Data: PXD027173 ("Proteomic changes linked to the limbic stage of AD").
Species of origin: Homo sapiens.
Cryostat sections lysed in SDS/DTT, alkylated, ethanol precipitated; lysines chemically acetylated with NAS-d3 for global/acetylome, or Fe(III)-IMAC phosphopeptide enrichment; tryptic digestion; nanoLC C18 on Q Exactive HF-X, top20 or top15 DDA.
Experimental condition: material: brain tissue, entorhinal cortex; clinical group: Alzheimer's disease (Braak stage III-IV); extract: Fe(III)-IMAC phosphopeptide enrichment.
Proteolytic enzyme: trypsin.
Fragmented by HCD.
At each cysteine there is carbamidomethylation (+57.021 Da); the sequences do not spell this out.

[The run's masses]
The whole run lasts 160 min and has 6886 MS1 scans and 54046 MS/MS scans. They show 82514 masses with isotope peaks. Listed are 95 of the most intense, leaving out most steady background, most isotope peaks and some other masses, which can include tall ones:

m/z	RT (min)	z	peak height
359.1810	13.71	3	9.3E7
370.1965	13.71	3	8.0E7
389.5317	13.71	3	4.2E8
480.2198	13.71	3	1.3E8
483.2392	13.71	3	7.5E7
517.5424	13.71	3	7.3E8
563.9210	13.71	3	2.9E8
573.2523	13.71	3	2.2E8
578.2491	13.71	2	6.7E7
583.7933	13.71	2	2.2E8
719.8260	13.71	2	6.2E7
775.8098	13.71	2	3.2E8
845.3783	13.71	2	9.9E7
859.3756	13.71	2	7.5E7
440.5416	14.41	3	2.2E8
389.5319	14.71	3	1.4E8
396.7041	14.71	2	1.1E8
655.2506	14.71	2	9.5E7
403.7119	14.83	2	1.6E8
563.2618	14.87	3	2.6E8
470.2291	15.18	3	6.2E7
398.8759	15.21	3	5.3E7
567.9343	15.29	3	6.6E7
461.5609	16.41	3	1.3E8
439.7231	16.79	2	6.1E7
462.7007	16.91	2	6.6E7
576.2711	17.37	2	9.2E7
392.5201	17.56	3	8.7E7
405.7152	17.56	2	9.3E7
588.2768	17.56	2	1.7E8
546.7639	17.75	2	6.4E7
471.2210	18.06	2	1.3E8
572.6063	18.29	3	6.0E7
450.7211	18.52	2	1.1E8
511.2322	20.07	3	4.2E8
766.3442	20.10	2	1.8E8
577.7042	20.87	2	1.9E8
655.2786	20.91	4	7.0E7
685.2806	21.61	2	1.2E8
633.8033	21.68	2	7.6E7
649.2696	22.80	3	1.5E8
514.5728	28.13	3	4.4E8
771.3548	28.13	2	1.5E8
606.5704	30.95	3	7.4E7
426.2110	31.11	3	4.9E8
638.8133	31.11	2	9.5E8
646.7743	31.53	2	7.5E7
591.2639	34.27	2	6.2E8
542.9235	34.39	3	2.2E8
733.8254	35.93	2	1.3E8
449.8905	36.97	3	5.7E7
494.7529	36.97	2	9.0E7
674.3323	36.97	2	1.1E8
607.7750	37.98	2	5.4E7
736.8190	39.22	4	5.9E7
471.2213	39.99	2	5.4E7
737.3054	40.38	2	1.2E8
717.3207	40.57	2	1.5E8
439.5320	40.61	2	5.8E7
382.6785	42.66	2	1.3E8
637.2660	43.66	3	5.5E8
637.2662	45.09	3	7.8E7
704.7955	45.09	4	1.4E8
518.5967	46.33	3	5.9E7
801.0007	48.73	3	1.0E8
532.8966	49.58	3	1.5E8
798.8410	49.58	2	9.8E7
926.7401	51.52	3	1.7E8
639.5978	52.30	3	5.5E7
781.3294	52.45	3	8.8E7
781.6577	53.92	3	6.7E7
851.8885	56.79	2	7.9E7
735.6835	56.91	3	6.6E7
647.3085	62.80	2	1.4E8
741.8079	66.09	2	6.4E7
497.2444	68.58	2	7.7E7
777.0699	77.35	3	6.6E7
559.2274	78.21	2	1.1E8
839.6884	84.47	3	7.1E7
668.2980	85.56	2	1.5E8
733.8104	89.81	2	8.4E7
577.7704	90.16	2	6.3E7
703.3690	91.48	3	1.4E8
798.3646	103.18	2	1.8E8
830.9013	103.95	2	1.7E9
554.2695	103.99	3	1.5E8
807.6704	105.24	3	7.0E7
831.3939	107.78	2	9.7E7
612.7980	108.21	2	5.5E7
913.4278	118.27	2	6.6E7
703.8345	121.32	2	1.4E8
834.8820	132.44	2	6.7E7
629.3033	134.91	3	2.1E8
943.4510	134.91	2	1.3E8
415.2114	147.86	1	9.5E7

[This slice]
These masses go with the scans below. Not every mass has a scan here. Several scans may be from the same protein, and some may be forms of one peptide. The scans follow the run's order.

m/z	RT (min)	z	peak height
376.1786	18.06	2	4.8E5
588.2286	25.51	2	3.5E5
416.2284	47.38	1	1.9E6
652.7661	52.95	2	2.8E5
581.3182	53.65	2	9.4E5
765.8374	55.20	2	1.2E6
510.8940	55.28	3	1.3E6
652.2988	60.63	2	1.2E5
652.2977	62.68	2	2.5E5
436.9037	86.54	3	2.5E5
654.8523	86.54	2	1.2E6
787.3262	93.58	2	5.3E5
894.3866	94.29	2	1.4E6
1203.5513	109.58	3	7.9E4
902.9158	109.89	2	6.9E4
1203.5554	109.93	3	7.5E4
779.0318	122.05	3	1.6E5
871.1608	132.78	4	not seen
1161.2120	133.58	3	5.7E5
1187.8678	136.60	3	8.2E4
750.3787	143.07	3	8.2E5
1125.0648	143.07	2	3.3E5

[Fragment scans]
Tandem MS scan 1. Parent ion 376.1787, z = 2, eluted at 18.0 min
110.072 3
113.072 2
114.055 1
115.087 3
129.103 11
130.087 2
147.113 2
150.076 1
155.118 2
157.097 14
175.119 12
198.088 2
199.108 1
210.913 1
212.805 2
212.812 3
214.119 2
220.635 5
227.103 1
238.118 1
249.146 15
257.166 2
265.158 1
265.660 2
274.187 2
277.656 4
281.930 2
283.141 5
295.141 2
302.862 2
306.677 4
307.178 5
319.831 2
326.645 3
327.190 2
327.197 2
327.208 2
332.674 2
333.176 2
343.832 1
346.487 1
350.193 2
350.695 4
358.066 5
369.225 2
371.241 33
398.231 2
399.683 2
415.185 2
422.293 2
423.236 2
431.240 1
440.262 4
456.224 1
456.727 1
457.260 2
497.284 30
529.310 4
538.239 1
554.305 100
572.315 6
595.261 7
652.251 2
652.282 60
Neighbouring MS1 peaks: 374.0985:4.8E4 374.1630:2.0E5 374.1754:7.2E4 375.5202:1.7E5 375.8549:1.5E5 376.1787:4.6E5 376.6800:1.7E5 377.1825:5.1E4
Fragment annotation: y1 at 175.119; y2 at 274.187; y3 at 371.241; y4 at 538.239; y5 at 595.261; y6 at 652.282; y6 2+ at 326.645; b2 at 157.097; b3 at 214.119; y4-H3PO4 at 440.262; y4-H3PO4 2+ at 220.635; y5-H3PO4 at 497.284; y5-H3PO4 2+ at 249.146; y6-H3PO4 at 554.305; y6-H3PO4 2+ at 277.656; b4-H3PO4 at 283.141; a2 at 129.103; prec-H3PO4 2+ at 327.190
Peptide: VGGS(ph)PVR (near certain)

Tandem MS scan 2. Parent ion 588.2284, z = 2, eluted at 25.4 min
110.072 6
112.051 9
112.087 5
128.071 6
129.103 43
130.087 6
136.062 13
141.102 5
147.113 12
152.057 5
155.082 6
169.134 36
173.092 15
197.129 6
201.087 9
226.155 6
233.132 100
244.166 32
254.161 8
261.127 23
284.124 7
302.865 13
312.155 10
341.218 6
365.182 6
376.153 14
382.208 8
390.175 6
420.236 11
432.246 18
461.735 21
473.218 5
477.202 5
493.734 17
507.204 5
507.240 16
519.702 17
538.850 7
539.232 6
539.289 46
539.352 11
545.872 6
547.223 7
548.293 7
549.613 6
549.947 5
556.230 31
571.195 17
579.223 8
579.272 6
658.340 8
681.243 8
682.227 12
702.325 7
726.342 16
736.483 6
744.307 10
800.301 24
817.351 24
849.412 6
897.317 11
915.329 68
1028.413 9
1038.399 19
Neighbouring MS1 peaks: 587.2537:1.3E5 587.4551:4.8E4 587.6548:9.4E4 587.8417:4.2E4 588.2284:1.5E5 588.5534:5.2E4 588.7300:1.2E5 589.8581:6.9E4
Fragment annotation: y1 at 147.113; y2 at 244.166; y4 at 571.195; y6 at 800.301; y7 at 915.329; y8 at 1028.413; b2 at 261.127; b3 at 376.153; b4 at 477.202; y1-H2O at 129.103; y1-NH3 at 130.087; y2-H2O at 226.155; y4-H3PO4 at 473.218; y5-H2O at 681.243; y5-NH3 at 682.227; y6-H3PO4 at 702.325; y7-H3PO4 at 817.351; y7-H2O at 897.317; b2-CH4SO at 197.129; b3-CH4SO at 312.155; a2 at 233.132; prec-CH4SO 2+ at 556.230; prec-H2O 2+ at 579.223
Peptide: M(ox)LDTQCS(ph)PK (near certain)

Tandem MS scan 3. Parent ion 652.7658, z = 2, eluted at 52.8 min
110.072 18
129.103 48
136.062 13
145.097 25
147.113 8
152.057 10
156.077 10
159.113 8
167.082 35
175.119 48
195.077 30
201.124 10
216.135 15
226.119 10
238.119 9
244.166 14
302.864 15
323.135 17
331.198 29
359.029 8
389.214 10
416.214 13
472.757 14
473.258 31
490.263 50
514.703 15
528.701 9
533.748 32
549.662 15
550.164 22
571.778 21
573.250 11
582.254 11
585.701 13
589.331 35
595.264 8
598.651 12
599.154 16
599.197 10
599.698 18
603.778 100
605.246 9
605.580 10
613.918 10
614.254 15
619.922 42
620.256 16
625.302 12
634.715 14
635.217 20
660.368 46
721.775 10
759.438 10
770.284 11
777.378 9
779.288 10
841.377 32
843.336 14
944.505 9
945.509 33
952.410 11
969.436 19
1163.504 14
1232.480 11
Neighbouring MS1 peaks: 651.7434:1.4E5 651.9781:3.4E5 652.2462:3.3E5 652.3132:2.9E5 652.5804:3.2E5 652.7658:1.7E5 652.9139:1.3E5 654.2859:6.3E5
Fragment annotation: y1 at 147.113; y3 at 331.198; y5 at 625.302; y7 at 841.377; y8 at 969.436; y9 2+ at 533.748; y1-H2O at 129.103; y2-H2O at 216.135; y7-CH4SO at 777.378; y8-NH3 at 952.410; b3-H3PO4 at 238.119; b6-H3PO4 at 582.254; prec-H3PO4 2+ at 603.778
Peptide: AS(ph)PQSEFM(ox)PSK (near certain)

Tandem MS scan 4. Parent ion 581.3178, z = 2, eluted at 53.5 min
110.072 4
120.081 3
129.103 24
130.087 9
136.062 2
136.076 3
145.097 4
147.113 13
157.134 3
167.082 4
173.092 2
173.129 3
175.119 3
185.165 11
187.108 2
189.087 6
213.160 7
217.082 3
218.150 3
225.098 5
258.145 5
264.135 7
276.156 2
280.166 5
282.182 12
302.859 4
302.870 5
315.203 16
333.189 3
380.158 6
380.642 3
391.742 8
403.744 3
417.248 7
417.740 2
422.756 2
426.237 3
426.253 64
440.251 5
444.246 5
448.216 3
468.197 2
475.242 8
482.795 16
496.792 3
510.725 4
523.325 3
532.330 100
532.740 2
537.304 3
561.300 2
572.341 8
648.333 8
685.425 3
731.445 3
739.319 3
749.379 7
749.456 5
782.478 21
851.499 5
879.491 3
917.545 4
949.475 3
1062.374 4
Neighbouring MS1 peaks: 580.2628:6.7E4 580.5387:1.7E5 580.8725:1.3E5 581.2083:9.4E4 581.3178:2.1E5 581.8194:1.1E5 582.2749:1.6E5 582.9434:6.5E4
Fragment annotation: y1 at 147.113; y2 at 218.150; y3 at 315.203; y4 at 444.246; y5 at 572.341; y6 at 685.425; y7 at 782.478; y7 2+ at 391.742; y8 at 949.475; y8 2+ at 475.242; b2 at 213.160; b3 at 380.158; y1-H2O at 129.103; y1-NH3 at 130.087; y4-H2O at 426.237; y8-H3PO4 at 851.499; y8-H3PO4 2+ at 426.253; y9-H3PO4 2+ at 482.795; b3-H3PO4 at 282.182; b7-H3PO4 at 749.456; b9-H3PO4 at 917.545; a2 at 185.165; prec-H3PO4 2+ at 532.330; int(KE) at 258.145
Peptide: VLS(ph)PIKEPAK (near certain)

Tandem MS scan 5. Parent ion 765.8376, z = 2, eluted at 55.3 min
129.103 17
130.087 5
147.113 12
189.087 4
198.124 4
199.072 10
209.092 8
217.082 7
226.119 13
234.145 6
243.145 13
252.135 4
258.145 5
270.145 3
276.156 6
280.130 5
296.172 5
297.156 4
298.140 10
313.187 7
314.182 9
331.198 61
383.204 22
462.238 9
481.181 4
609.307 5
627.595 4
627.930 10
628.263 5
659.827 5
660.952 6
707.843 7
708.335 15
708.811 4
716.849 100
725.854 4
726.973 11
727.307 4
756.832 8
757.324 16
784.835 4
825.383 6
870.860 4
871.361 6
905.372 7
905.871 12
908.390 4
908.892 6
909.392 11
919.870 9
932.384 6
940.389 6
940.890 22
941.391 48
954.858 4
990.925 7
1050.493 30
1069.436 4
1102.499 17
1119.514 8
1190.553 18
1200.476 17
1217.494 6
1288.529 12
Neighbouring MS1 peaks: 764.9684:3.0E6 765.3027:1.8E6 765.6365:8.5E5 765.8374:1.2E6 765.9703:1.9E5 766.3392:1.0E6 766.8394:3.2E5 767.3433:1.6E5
Fragment annotation: y1 at 147.113; y2 at 234.145; y3 at 331.198; y4 at 462.238; y5 at 609.307; y7 at 825.383; y9 at 1050.493; y10 at 1217.494; y11 at 1288.529; y12 2+ at 708.811; b2 at 243.145; b3 at 314.182; b4 at 481.181; b9 at 1069.436; b10 at 1200.476; y1-H2O at 129.103; y1-NH3 at 130.087; y3-H2O at 313.187; y10-H3PO4 at 1119.514; y11-H3PO4 at 1190.553; y12-H3PO4 2+ at 659.827; b2-NH3 at 226.119; b3-H2O at 296.172; b3-NH3 at 297.156; b4-H3PO4 at 383.204; b10-H3PO4 at 1102.499; prec-H3PO4 2+ at 716.849; prec-H2O 2+ at 756.832; prec-NH3 2+ at 757.324; int(SE-CO) at 189.087; int(SE-H2O) at 199.072; int(SE) at 217.082
Peptide: NKAS(ph)PQSEFMPSK (near certain)

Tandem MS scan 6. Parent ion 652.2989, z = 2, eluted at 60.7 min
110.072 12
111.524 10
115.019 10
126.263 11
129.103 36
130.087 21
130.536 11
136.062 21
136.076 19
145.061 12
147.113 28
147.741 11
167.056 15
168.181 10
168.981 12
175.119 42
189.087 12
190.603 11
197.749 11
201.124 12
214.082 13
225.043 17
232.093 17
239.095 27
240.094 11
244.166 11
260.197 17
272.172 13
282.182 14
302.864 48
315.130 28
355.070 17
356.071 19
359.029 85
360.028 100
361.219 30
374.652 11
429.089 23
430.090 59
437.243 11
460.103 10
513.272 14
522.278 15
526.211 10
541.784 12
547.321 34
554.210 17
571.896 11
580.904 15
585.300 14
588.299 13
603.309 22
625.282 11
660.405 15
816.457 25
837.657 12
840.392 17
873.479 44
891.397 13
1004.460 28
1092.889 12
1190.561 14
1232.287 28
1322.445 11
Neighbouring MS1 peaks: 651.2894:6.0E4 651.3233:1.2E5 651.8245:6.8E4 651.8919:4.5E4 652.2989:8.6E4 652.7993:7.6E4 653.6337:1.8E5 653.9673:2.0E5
Fragment annotation: y1 at 175.119; y3 at 361.219; y5 at 547.321; y6 at 660.405; b2 at 145.061; b3 at 232.093; y8-H3PO4 at 816.457; y9-H3PO4 at 873.479; y9-H3PO4 2+ at 437.243; b3-H2O at 214.082; b4-H2O at 315.130; prec-H3PO4 2+ at 603.309
Peptide: SGSTGS(ph)SLSVSVR (likely); else SGSTGSS(ph)LSVSVR (long shot)

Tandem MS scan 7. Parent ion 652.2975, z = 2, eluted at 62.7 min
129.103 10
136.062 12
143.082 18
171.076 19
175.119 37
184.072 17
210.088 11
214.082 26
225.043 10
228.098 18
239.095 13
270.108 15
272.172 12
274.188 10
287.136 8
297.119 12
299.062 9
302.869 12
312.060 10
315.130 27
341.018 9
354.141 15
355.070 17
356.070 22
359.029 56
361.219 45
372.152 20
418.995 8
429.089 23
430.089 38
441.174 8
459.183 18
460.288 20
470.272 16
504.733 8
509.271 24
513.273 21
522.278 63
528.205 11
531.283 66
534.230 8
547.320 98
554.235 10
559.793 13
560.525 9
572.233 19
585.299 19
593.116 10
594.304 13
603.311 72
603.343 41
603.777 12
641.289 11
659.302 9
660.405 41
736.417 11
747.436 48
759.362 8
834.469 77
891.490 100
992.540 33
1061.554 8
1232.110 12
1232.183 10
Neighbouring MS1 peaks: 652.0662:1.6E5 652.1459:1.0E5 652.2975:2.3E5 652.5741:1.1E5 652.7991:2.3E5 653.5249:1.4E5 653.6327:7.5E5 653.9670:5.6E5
Fragment annotation: y1 at 175.119; y2 at 274.188; y3 at 361.219; y4 at 460.288; y5 at 547.320; y6 at 660.405; y7 at 747.436; y8 at 834.469; y9 at 891.490; y10 at 992.540; b3 at 312.060; y11-H3PO4 at 1061.554; y11-H3PO4 2+ at 531.283; y12-H3PO4 2+ at 559.793; b3-H3PO4 at 214.082; b4-H3PO4 at 315.130; b5-H3PO4 at 372.152; b6-H3PO4 at 459.183; b8-H3PO4 at 659.302; prec-H3PO4 2+ at 603.311
Peptide: SGS(ph)TGSSLSVSVR (near certain)

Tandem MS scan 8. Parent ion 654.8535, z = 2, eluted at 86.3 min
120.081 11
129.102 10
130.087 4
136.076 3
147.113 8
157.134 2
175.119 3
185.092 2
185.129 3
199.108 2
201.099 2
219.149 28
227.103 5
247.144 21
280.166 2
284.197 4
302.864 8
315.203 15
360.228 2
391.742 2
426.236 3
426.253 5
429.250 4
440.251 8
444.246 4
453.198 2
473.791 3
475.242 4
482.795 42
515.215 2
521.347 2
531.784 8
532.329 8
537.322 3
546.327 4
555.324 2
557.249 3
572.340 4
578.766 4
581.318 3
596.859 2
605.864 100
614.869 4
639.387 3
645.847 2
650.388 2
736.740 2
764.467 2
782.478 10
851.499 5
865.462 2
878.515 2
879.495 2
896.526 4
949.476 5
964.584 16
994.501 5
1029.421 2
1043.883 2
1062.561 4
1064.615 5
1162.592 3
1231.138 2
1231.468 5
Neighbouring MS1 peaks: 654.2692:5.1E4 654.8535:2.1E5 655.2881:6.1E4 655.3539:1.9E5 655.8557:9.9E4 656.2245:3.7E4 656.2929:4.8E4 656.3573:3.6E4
Against scan 4, this peptide measures about 147.07 Da heavier. The peaks in common include that scan's y1, y3, y4, y5, y7, y7 2+, y8 and y8 2+. Shifted by that mass: that scan's b2 to 360.228 (b3 here).
Fragment annotation: y1 at 147.113; y3 at 315.203; y4 at 444.246; y5 at 572.340; y7 at 782.478; y7 2+ at 391.742; y8 at 949.476; y8 2+ at 475.242; y9 at 1062.561; y9 2+ at 531.784; y10 2+ at 581.318; b2 at 247.144; b3 at 360.228; b7 at 865.462; b8 at 994.501; b10 at 1162.592; y1-H2O at 129.102; y1-NH3 at 130.087; y4-H2O at 426.236; y7-H2O at 764.467; y8-H3PO4 at 851.499; y8-H3PO4 2+ at 426.253; y9-H3PO4 at 964.584; y9-H3PO4 2+ at 482.795; y10-H3PO4 2+ at 532.329; b4-H3PO4 at 429.250; b6-H3PO4 at 639.387; b8-H3PO4 at 896.526; b10-H3PO4 at 1064.615; a2 at 219.149; prec-H3PO4 2+ at 605.864; prec-H2O 2+ at 645.847; int(EP-CO) at 199.108; int(EP) at 227.103; Imm-F at 120.081
Peptide: FVLS(ph)PIKEPAK (near certain)

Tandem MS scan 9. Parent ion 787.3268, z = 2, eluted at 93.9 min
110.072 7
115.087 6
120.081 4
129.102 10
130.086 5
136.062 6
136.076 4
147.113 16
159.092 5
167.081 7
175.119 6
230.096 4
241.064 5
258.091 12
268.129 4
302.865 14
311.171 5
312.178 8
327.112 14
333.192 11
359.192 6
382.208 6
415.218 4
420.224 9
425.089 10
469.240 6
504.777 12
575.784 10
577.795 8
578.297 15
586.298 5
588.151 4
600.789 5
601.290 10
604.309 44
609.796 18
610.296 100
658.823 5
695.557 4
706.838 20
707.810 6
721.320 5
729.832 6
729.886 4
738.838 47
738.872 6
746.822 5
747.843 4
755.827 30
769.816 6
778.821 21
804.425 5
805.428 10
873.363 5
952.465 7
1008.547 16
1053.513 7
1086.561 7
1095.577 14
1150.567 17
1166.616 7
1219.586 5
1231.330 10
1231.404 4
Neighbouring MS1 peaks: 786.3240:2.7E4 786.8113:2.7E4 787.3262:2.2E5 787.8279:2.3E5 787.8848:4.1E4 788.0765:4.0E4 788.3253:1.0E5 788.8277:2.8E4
Fragment annotation: y1 at 147.113; y2 at 333.192; y3 at 420.224; y5 at 604.309; y7 at 804.425; b2 at 258.091; b3 at 425.089; y1-H2O at 129.102; y1-NH3 at 130.086; y5-H2O at 586.298; y11-H3PO4 2+ at 609.796; b3-H3PO4 at 327.112; a2 at 230.096; Imm-W at 159.092
Peptide: CPS(ph)PTM(ox)SLPSSWK (near certain)

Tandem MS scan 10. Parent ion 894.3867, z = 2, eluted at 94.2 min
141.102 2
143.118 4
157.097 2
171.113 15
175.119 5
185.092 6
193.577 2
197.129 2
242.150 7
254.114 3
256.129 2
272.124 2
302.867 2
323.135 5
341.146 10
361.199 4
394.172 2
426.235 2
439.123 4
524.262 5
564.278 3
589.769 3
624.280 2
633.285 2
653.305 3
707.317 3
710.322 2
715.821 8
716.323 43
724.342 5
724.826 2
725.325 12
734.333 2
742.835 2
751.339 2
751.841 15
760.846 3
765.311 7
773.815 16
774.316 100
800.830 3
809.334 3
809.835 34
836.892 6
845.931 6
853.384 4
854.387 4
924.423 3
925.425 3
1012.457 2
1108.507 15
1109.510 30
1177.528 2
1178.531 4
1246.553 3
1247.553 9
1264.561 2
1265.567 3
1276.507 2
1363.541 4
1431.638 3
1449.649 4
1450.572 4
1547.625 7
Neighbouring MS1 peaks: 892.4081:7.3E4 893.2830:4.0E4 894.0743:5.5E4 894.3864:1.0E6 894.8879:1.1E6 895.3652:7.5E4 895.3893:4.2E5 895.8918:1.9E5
Fragment annotation: y1 at 175.119; y2 at 361.199; y3 at 524.262; y4 at 653.305; y5 at 724.342; y6 at 853.384; y7 at 924.423; y9 at 1108.507; y13 2+ at 773.815; y14 2+ at 809.334; b2 at 171.113; b3 at 242.150; b5 at 426.235; y5-NH3 at 707.317; y10-H3PO4 at 1177.528; y11-H3PO4 at 1264.561; y13-H3PO4 2+ at 724.826; a2 at 143.118; int(PSS-H2O) at 254.114; int(APS) at 256.129; int(PSS) at 272.124; int(PSSS(ph)) at 439.123; y7 iso1 at 925.425
Peptide: VAAPSSS(ph)PSAEAEYWR (likely); else VAAPSS(ph)SPSAEAEYWR (long shot)

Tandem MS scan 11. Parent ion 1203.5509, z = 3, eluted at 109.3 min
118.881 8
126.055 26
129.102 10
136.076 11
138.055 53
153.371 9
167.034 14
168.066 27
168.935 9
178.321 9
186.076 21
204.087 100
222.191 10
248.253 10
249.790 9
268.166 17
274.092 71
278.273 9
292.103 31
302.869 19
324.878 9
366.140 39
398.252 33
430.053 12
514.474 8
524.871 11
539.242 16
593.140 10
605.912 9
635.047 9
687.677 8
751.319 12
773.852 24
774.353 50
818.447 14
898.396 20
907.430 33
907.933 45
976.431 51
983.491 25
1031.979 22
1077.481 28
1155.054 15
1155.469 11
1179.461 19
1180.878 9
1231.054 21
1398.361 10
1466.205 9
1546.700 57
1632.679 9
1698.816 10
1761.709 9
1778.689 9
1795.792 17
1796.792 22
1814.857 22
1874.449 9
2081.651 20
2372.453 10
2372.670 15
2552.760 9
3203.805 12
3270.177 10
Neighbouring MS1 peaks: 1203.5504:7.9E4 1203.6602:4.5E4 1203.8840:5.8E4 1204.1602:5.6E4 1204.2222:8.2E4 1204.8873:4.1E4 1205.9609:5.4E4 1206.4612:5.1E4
Fragment annotation: y4 at 539.242; y6 at 751.319; y8 at 976.431; y9 at 1077.481; y14 at 1546.700; y14 2+ at 773.852; y17 2+ at 907.430; b3 at 398.252; b7 at 818.447; b16 at 1795.792; b16 2+ at 898.396; b19 2+ at 1031.979; int(PGL) at 268.166; y17 2+ iso1 at 907.933; b16 iso1 at 1796.792
Peptide: LQRPPPEGPES(ph)PETAEPGLPGDTVTPQPDCGFR (very likely)

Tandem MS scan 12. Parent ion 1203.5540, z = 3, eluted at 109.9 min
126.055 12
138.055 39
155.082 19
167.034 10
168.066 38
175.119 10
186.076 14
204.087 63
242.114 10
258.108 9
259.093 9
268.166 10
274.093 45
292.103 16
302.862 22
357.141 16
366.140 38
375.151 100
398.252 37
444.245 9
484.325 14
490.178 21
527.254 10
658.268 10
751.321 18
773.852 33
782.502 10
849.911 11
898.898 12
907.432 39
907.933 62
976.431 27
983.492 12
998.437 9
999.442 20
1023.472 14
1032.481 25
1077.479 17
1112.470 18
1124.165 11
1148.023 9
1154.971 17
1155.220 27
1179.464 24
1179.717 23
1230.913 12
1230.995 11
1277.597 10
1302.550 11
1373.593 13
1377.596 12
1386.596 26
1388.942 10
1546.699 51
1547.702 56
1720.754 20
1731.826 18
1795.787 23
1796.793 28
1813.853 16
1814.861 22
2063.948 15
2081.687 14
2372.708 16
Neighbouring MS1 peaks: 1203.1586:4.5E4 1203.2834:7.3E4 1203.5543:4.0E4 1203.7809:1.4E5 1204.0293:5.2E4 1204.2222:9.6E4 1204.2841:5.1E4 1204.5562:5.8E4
The same precursor as scan 11. The peaks in common include scan 11's b3, b16, y6, y8, y9, y14, y14 2+ and y17 2+.
Fragment annotation: y1 at 175.119; y6 at 751.321; y8 at 976.431; y9 at 1077.479; y11 at 1277.597; y14 at 1546.699; y14 2+ at 773.852; y17 at 1813.853; y17 2+ at 907.432; b3 at 398.252; b16 at 1795.787; b19-NH3 2+ at 1023.472; int(PGL) at 268.166; y17 2+ iso1 at 907.933; y14 iso1 at 1547.702; b16 iso1 at 1796.793; y17 iso1 at 1814.861
Peptide: LQRPPPEGPES(ph)PETAEPGLPGDTVTPQPDCGFR (very likely)

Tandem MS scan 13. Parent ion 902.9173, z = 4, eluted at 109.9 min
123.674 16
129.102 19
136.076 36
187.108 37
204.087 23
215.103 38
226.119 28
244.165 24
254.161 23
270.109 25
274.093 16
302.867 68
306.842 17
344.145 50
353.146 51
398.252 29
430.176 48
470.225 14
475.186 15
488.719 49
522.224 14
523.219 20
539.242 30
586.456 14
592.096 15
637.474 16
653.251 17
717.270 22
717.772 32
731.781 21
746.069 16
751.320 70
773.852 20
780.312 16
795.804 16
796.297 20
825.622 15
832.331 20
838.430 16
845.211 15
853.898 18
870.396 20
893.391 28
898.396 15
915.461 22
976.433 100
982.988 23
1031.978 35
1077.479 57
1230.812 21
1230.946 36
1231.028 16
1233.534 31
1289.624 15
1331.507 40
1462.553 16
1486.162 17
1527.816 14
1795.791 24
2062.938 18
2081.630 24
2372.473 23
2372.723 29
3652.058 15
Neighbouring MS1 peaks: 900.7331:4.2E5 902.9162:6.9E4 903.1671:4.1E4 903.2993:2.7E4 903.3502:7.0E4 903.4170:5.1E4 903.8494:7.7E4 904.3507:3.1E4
The same neutral mass as scan 12, in a different charge state and at about the same time. The peaks in common include scan 12's b3, b16, y6, y8, y9 and y14 2+.
Fragment annotation: y4 at 539.242; y6 at 751.320; y8 at 976.433; y8 2+ at 488.719; y9 at 1077.479; y14 2+ at 773.852; b3 at 398.252; b16 at 1795.791; b16 2+ at 898.396; b19 at 2062.938; b19 2+ at 1031.978; b19-H3PO4 2+ at 982.988; int(PGD) at 270.109; int(PGDTV) at 470.225
Peptide: LQRPPPEGPES(ph)PETAEPGLPGDTVTPQPDCGFR (toss-up)

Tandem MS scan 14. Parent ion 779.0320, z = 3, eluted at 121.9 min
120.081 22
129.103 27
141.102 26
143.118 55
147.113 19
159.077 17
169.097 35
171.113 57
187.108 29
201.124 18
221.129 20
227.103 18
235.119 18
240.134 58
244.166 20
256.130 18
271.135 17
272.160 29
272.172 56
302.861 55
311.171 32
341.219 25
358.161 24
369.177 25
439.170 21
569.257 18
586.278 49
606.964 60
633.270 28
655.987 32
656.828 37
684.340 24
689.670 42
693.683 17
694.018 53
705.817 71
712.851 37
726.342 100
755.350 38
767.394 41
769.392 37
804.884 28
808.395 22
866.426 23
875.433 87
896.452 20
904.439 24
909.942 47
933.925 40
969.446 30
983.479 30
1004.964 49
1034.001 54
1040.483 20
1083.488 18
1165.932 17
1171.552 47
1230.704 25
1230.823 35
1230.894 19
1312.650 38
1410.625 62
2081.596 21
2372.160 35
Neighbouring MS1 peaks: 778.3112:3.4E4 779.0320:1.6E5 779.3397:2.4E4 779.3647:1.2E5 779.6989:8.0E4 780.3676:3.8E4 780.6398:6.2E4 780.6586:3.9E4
Fragment annotation: y2 at 272.172; y3 at 439.170; y11 at 1410.625; y11 2+ at 705.817; y12 2+ at 755.350; y13 2+ at 804.884; y15 2+ at 933.925; y16 2+ at 969.446; y17 2+ at 1004.964; y18 2+ at 1040.483; y19 3+ at 726.342; b2 at 159.077; b3 at 256.130; y11-H3PO4 at 1312.650; y11-H3PO4 2+ at 656.828; b19-H3PO4 2+ at 983.479; int(PAA) at 240.134; int(PAAA) at 311.171; int(EEV) at 358.161; int(PAAAEE) at 569.257
Peptide: ASPAAAEEVVPEWASCLKS(ph)PR (very likely); else ASPAAAEEVVPEWAS(ph)CLKSPR (long shot)

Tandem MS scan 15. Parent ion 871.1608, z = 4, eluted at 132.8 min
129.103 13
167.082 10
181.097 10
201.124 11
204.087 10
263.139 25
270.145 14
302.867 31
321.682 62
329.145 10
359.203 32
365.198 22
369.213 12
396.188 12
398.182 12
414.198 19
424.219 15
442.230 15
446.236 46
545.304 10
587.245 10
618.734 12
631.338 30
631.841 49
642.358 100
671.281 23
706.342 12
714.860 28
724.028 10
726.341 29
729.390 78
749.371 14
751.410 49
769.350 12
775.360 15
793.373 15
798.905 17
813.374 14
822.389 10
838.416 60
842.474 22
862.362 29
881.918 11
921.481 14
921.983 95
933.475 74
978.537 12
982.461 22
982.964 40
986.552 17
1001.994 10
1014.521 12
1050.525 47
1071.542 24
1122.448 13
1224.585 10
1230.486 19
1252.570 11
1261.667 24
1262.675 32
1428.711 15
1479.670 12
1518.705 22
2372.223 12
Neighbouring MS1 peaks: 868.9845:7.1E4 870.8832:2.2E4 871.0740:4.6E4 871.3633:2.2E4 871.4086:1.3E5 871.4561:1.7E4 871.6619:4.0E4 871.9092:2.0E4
Fragment annotation: y3 at 359.203; y4 at 446.236; y5 at 545.304; y6 at 642.358; y6 2+ at 321.682; y7 at 729.390; y7 2+ at 365.198; y8 at 842.474; y10 at 1014.521; y11 at 1071.542; y14 at 1428.711; y14 2+ at 714.860; y19 2+ at 982.461; b4 at 329.145; b5 at 442.230; b7 at 706.342; b8 at 793.373; b15 at 1518.705; y15-H3PO4 2+ at 749.371; y16-H3PO4 2+ at 798.905; y19-H3PO4 2+ at 933.475; b5-H2O at 424.219; b8-H2O at 775.360; int(SL) at 201.124; int(PTA) at 270.145; int(PTAV) at 369.213; int(PPYGGD) at 587.245; y19 2+ iso1 at 982.964
Peptide: SSPGLYTSPGQDSLQPTAVS(ph)PPYGGDISPVSPSR (very likely)

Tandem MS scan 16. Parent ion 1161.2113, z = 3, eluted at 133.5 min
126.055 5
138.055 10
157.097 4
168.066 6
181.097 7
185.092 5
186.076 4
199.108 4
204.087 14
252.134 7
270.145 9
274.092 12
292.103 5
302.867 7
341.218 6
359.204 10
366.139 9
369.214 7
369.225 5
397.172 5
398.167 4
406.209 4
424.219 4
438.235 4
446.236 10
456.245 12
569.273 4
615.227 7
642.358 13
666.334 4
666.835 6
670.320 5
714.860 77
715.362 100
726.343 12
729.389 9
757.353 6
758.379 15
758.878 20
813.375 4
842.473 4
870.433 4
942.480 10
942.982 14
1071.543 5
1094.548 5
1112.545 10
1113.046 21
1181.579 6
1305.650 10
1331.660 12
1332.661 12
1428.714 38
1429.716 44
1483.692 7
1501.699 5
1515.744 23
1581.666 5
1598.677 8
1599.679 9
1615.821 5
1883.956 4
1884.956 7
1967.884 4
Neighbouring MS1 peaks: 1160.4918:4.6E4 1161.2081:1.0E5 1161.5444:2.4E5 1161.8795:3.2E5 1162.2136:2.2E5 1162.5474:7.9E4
Fragment annotation: y3 at 359.204; y4 at 446.236; y6 at 642.358; y7 at 729.389; y8 at 842.473; y11 at 1071.543; y13 at 1331.660; y13 2+ at 666.334; y14 at 1428.714; y14 2+ at 714.860; y15 at 1515.744; y15 2+ at 758.379; y19 at 1883.956; y19 2+ at 942.480; b15 at 1598.677; b5-H3PO4 at 424.219; int(PTA-H2O) at 252.134; int(PTA) at 270.145; int(PTAV) at 369.214; int(PGQD) at 398.167; int(PTAVS) at 456.245; y13 2+ iso1 at 666.835; y14 2+ iso1 at 715.362; y15 2+ iso1 at 758.878; y19 2+ iso1 at 942.982; y13 iso1 at 1332.661; y14 iso1 at 1429.716; b15 iso1 at 1599.679; y19 iso1 at 1884.956
Peptide: S(ph)SPGLYTSPGQDSLQPTAVSPPYGGDISPVSPSR (long shot); else SSPGLY(ph)TSPGQDSLQPTAVSPPYGGDISPVSPSR (long shot); else SSPGLYTS(ph)PGQDSLQPTAVSPPYGGDISPVSPSR (long shot); else SS(ph)PGLYTSPGQDSLQPTAVSPPYGGDISPVSPSR (long shot)

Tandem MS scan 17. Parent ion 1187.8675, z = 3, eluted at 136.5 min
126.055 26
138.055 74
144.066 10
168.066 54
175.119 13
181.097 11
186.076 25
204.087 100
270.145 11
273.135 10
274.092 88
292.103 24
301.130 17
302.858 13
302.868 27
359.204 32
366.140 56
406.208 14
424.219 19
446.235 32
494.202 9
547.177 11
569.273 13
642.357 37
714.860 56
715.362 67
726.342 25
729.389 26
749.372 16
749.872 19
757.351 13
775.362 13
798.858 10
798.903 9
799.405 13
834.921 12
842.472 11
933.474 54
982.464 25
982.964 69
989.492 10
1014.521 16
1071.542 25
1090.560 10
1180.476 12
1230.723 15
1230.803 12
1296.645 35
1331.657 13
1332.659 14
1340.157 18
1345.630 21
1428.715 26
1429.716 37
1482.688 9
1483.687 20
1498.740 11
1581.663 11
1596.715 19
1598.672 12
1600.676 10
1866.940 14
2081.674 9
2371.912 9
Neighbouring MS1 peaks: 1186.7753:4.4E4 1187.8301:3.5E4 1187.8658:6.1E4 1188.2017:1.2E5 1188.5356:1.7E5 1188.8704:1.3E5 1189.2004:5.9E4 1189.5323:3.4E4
Fragment annotation: y1 at 175.119; y3 at 359.204; y4 at 446.235; y6 at 642.357; y7 at 729.389; y8 at 842.472; y10 at 1014.521; y11 at 1071.542; y13 at 1331.657; y14 at 1428.715; y14 2+ at 714.860; y19 2+ at 982.464; b15 at 1598.672; y15-H3PO4 2+ at 749.372; y16-H3PO4 2+ at 798.903; y19-H3PO4 2+ at 933.474; b5-H3PO4 at 424.219; b8-H3PO4 at 775.362; int(PTA) at 270.145; y14 2+ iso1 at 715.362; y15-H3PO4 2+ iso1 at 749.872; y16-H3PO4 2+ iso1 at 799.405; y13 iso1 at 1332.659; y14 iso1 at 1429.716
Peptide: SS(ph)PGLYTSPGQDSLQPTAVS(ph)PPYGGDISPVSPSR (long shot); else S(ph)SPGLYTSPGQDSLQPTAVS(ph)PPYGGDISPVSPSR (long shot); else SSPGLYTS(ph)PGQDSLQPTAVS(ph)PPYGGDISPVSPSR (long shot); else SSPGLYT(ph)SPGQDSLQPTAVS(ph)PPYGGDISPVSPSR (long shot)

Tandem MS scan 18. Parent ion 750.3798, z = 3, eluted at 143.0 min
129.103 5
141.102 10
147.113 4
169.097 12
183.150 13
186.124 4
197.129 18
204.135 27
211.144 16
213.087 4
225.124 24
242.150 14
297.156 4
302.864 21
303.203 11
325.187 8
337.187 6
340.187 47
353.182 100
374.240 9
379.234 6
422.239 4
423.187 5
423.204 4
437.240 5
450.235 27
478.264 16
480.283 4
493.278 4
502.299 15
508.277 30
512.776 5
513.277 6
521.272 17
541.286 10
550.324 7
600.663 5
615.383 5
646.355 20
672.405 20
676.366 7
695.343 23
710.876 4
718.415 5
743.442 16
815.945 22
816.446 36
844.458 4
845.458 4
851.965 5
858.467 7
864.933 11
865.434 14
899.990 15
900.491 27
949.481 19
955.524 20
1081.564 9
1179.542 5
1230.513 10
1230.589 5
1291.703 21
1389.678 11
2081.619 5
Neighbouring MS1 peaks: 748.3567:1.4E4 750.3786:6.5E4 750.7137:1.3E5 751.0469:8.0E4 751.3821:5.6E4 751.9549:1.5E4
Fragment annotation: y1 at 147.113; y2 at 204.135; y3 at 303.203; y4 at 374.240; y6 at 502.299; y7 at 615.383; y8 at 672.405; y9 at 743.442; y10 at 858.467; y11 at 955.524; y11 2+ at 478.264; y13 at 1179.542; y15 at 1389.678; y15 2+ at 695.343; y18 2+ at 864.933; b2 at 225.124; b3 at 353.182; b4 at 450.235; b5 at 521.272; y1-H2O at 129.103; y2-H2O at 186.124; y12-H3PO4 2+ at 512.776; y13-H3PO4 at 1081.564; y13-H3PO4 2+ at 541.286; y15-H3PO4 at 1291.703; y15-H3PO4 2+ at 646.355; y16-H3PO4 2+ at 710.876; y18-H3PO4 2+ at 815.945; y20-H3PO4 2+ at 899.990; a2 at 197.129; a3 at 325.187; a4 at 422.239; a5 at 493.278; int(PA-CO) at 141.102; int(PA) at 169.097; int(PL-CO) at 183.150; int(PL) at 211.144; int(PD) at 213.087; int(LQ) at 242.150; int(QPA) at 297.156; int(PLE) at 340.187; int(PAPL) at 379.234; int(PLEP) at 437.240; int(PAPLE) at 508.277; int(PLEPL) at 550.324; y12-H3PO4 2+ iso1 at 513.277; y18-H3PO4 2+ iso1 at 816.446; y18 2+ iso1 at 865.434; y20-H3PO4 2+ iso1 at 900.491
Peptide: (pyro)-QLQPAPLEPLGS(ph)PDAGLGAAVGK (near certain)

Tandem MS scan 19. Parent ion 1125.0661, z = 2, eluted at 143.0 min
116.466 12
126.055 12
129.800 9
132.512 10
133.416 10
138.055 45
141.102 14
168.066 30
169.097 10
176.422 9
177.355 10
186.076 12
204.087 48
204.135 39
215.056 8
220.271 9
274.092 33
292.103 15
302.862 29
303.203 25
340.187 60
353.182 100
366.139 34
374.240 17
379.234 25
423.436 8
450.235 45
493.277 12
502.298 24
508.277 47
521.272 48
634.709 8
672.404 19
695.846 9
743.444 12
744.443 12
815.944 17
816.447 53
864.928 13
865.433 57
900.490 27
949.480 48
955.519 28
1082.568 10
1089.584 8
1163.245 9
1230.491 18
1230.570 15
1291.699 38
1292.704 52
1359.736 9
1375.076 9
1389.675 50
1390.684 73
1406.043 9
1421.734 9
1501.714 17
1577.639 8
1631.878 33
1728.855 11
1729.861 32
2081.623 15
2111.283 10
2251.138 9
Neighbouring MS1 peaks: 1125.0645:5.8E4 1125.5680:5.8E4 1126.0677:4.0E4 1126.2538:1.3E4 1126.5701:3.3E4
The same neutral mass as scan 18, in a different charge state and at about the same time. Recurring here: that scan's y3, y4, y6, y8, y9, y11, y15 and y18 2+.
Fragment annotation: y2 at 204.135; y3 at 303.203; y4 at 374.240; y6 at 502.298; y8 at 672.404; y9 at 743.444; y11 at 955.519; y15 at 1389.675; y18 at 1728.855; y18 2+ at 864.928; b3 at 353.182; b4 at 450.235; b5 at 521.272; y15-H3PO4 at 1291.699; y18-H3PO4 2+ at 815.944; a5 at 493.277; int(PLE) at 340.187; int(PAPL) at 379.234; int(PAPLE) at 508.277; y15-H3PO4 iso1 at 1292.704; y15 iso1 at 1390.684
Peptide: (pyro)-QLQPAPLEPLGS(ph)PDAGLGAAVGK (near certain)

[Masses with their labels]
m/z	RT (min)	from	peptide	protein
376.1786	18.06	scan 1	VGGS(ph)PVR	PPP1R16A
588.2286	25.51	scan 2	M(ox)LDTQCS(ph)PK	ARFGEF3
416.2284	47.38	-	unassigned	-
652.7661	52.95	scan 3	AS(ph)PQSEFM(ox)PSK	ANLN
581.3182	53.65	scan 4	VLS(ph)PIKEPAK	SYNPO
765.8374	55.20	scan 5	NKAS(ph)PQSEFMPSK	ANLN
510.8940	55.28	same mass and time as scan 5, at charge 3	NKAS(ph)PQSEFMPSK	ANLN
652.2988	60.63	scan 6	SGSTGS(ph)SLSVSVR (site uncertain)	ARFGEF3
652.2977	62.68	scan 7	SGS(ph)TGSSLSVSVR	ARFGEF3
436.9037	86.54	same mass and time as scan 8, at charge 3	FVLS(ph)PIKEPAK	SYNPO
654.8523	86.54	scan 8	FVLS(ph)PIKEPAK	SYNPO
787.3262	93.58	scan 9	CPS(ph)PTM(ox)SLPSSWK	SYNPO
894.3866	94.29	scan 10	VAAPSSS(ph)PSAEAEYWR (site uncertain)	ARFGEF3
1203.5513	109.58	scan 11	LQRPPPEGPES(ph)PETAEPGLPGDTVTPQPDCGFR	PPP1R16A
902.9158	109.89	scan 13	LQRPPPEGPES(ph)PETAEPGLPGDTVTPQPDCGFR (uncertain)	PPP1R16A, if the peptide is right
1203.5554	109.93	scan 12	LQRPPPEGPES(ph)PETAEPGLPGDTVTPQPDCGFR	PPP1R16A
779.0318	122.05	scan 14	ASPAAAEEVVPEWASCLKS(ph)PR (site uncertain)	SYNPO
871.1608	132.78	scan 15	SSPGLYTSPGQDSLQPTAVS(ph)PPYGGDISPVSPSR	SYNPO
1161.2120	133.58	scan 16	S(ph)SPGLYTSPGQDSLQPTAVSPPYGGDISPVSPSR (only a guess)	SYNPO, if the peptide is right
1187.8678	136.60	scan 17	SS(ph)PGLYTSPGQDSLQPTAVS(ph)PPYGGDISPVSPSR (site uncertain)	SYNPO
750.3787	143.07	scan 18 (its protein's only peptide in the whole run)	(pyro)-QLQPAPLEPLGS(ph)PDAGLGAAVGK	SNX4 (rests on one peptide)
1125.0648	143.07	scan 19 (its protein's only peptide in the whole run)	(pyro)-QLQPAPLEPLGS(ph)PDAGLGAAVGK	SNX4 (rests on one peptide)

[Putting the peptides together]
- Scans 1, 11 and 12: 2 peptides of Protein phosphatase 1 regulatory subunit 16A (PPP1R16A, Q96I34). These scans cover residues 415-421 and 468-500 of its 528 residues. Scan 13 may belong here too.
- Scans 2, 6, 7 and 10: 3 peptides of Brefeldin A-inhibited guanine nucleotide-exchange protein 3 (ARFGEF3, Q5TH69). These scans cover residues 1645-1660, 1670-1678 and 2095-2107 of its 2177 residues.
- Scans 3 and 5: 2 peptides of Anillin (ANLN, Q9NQW6). These scans cover residues 789-801 of its 1124 residues.
- Scans 4, 8, 9, 14, 15 and 17: 5 peptides of Synaptopodin (SYNPO, Q8N3V7). These scans cover residues 684-704, 752-764, 816-826 and 863-896 of its 929 residues. Scan 16 may belong here too.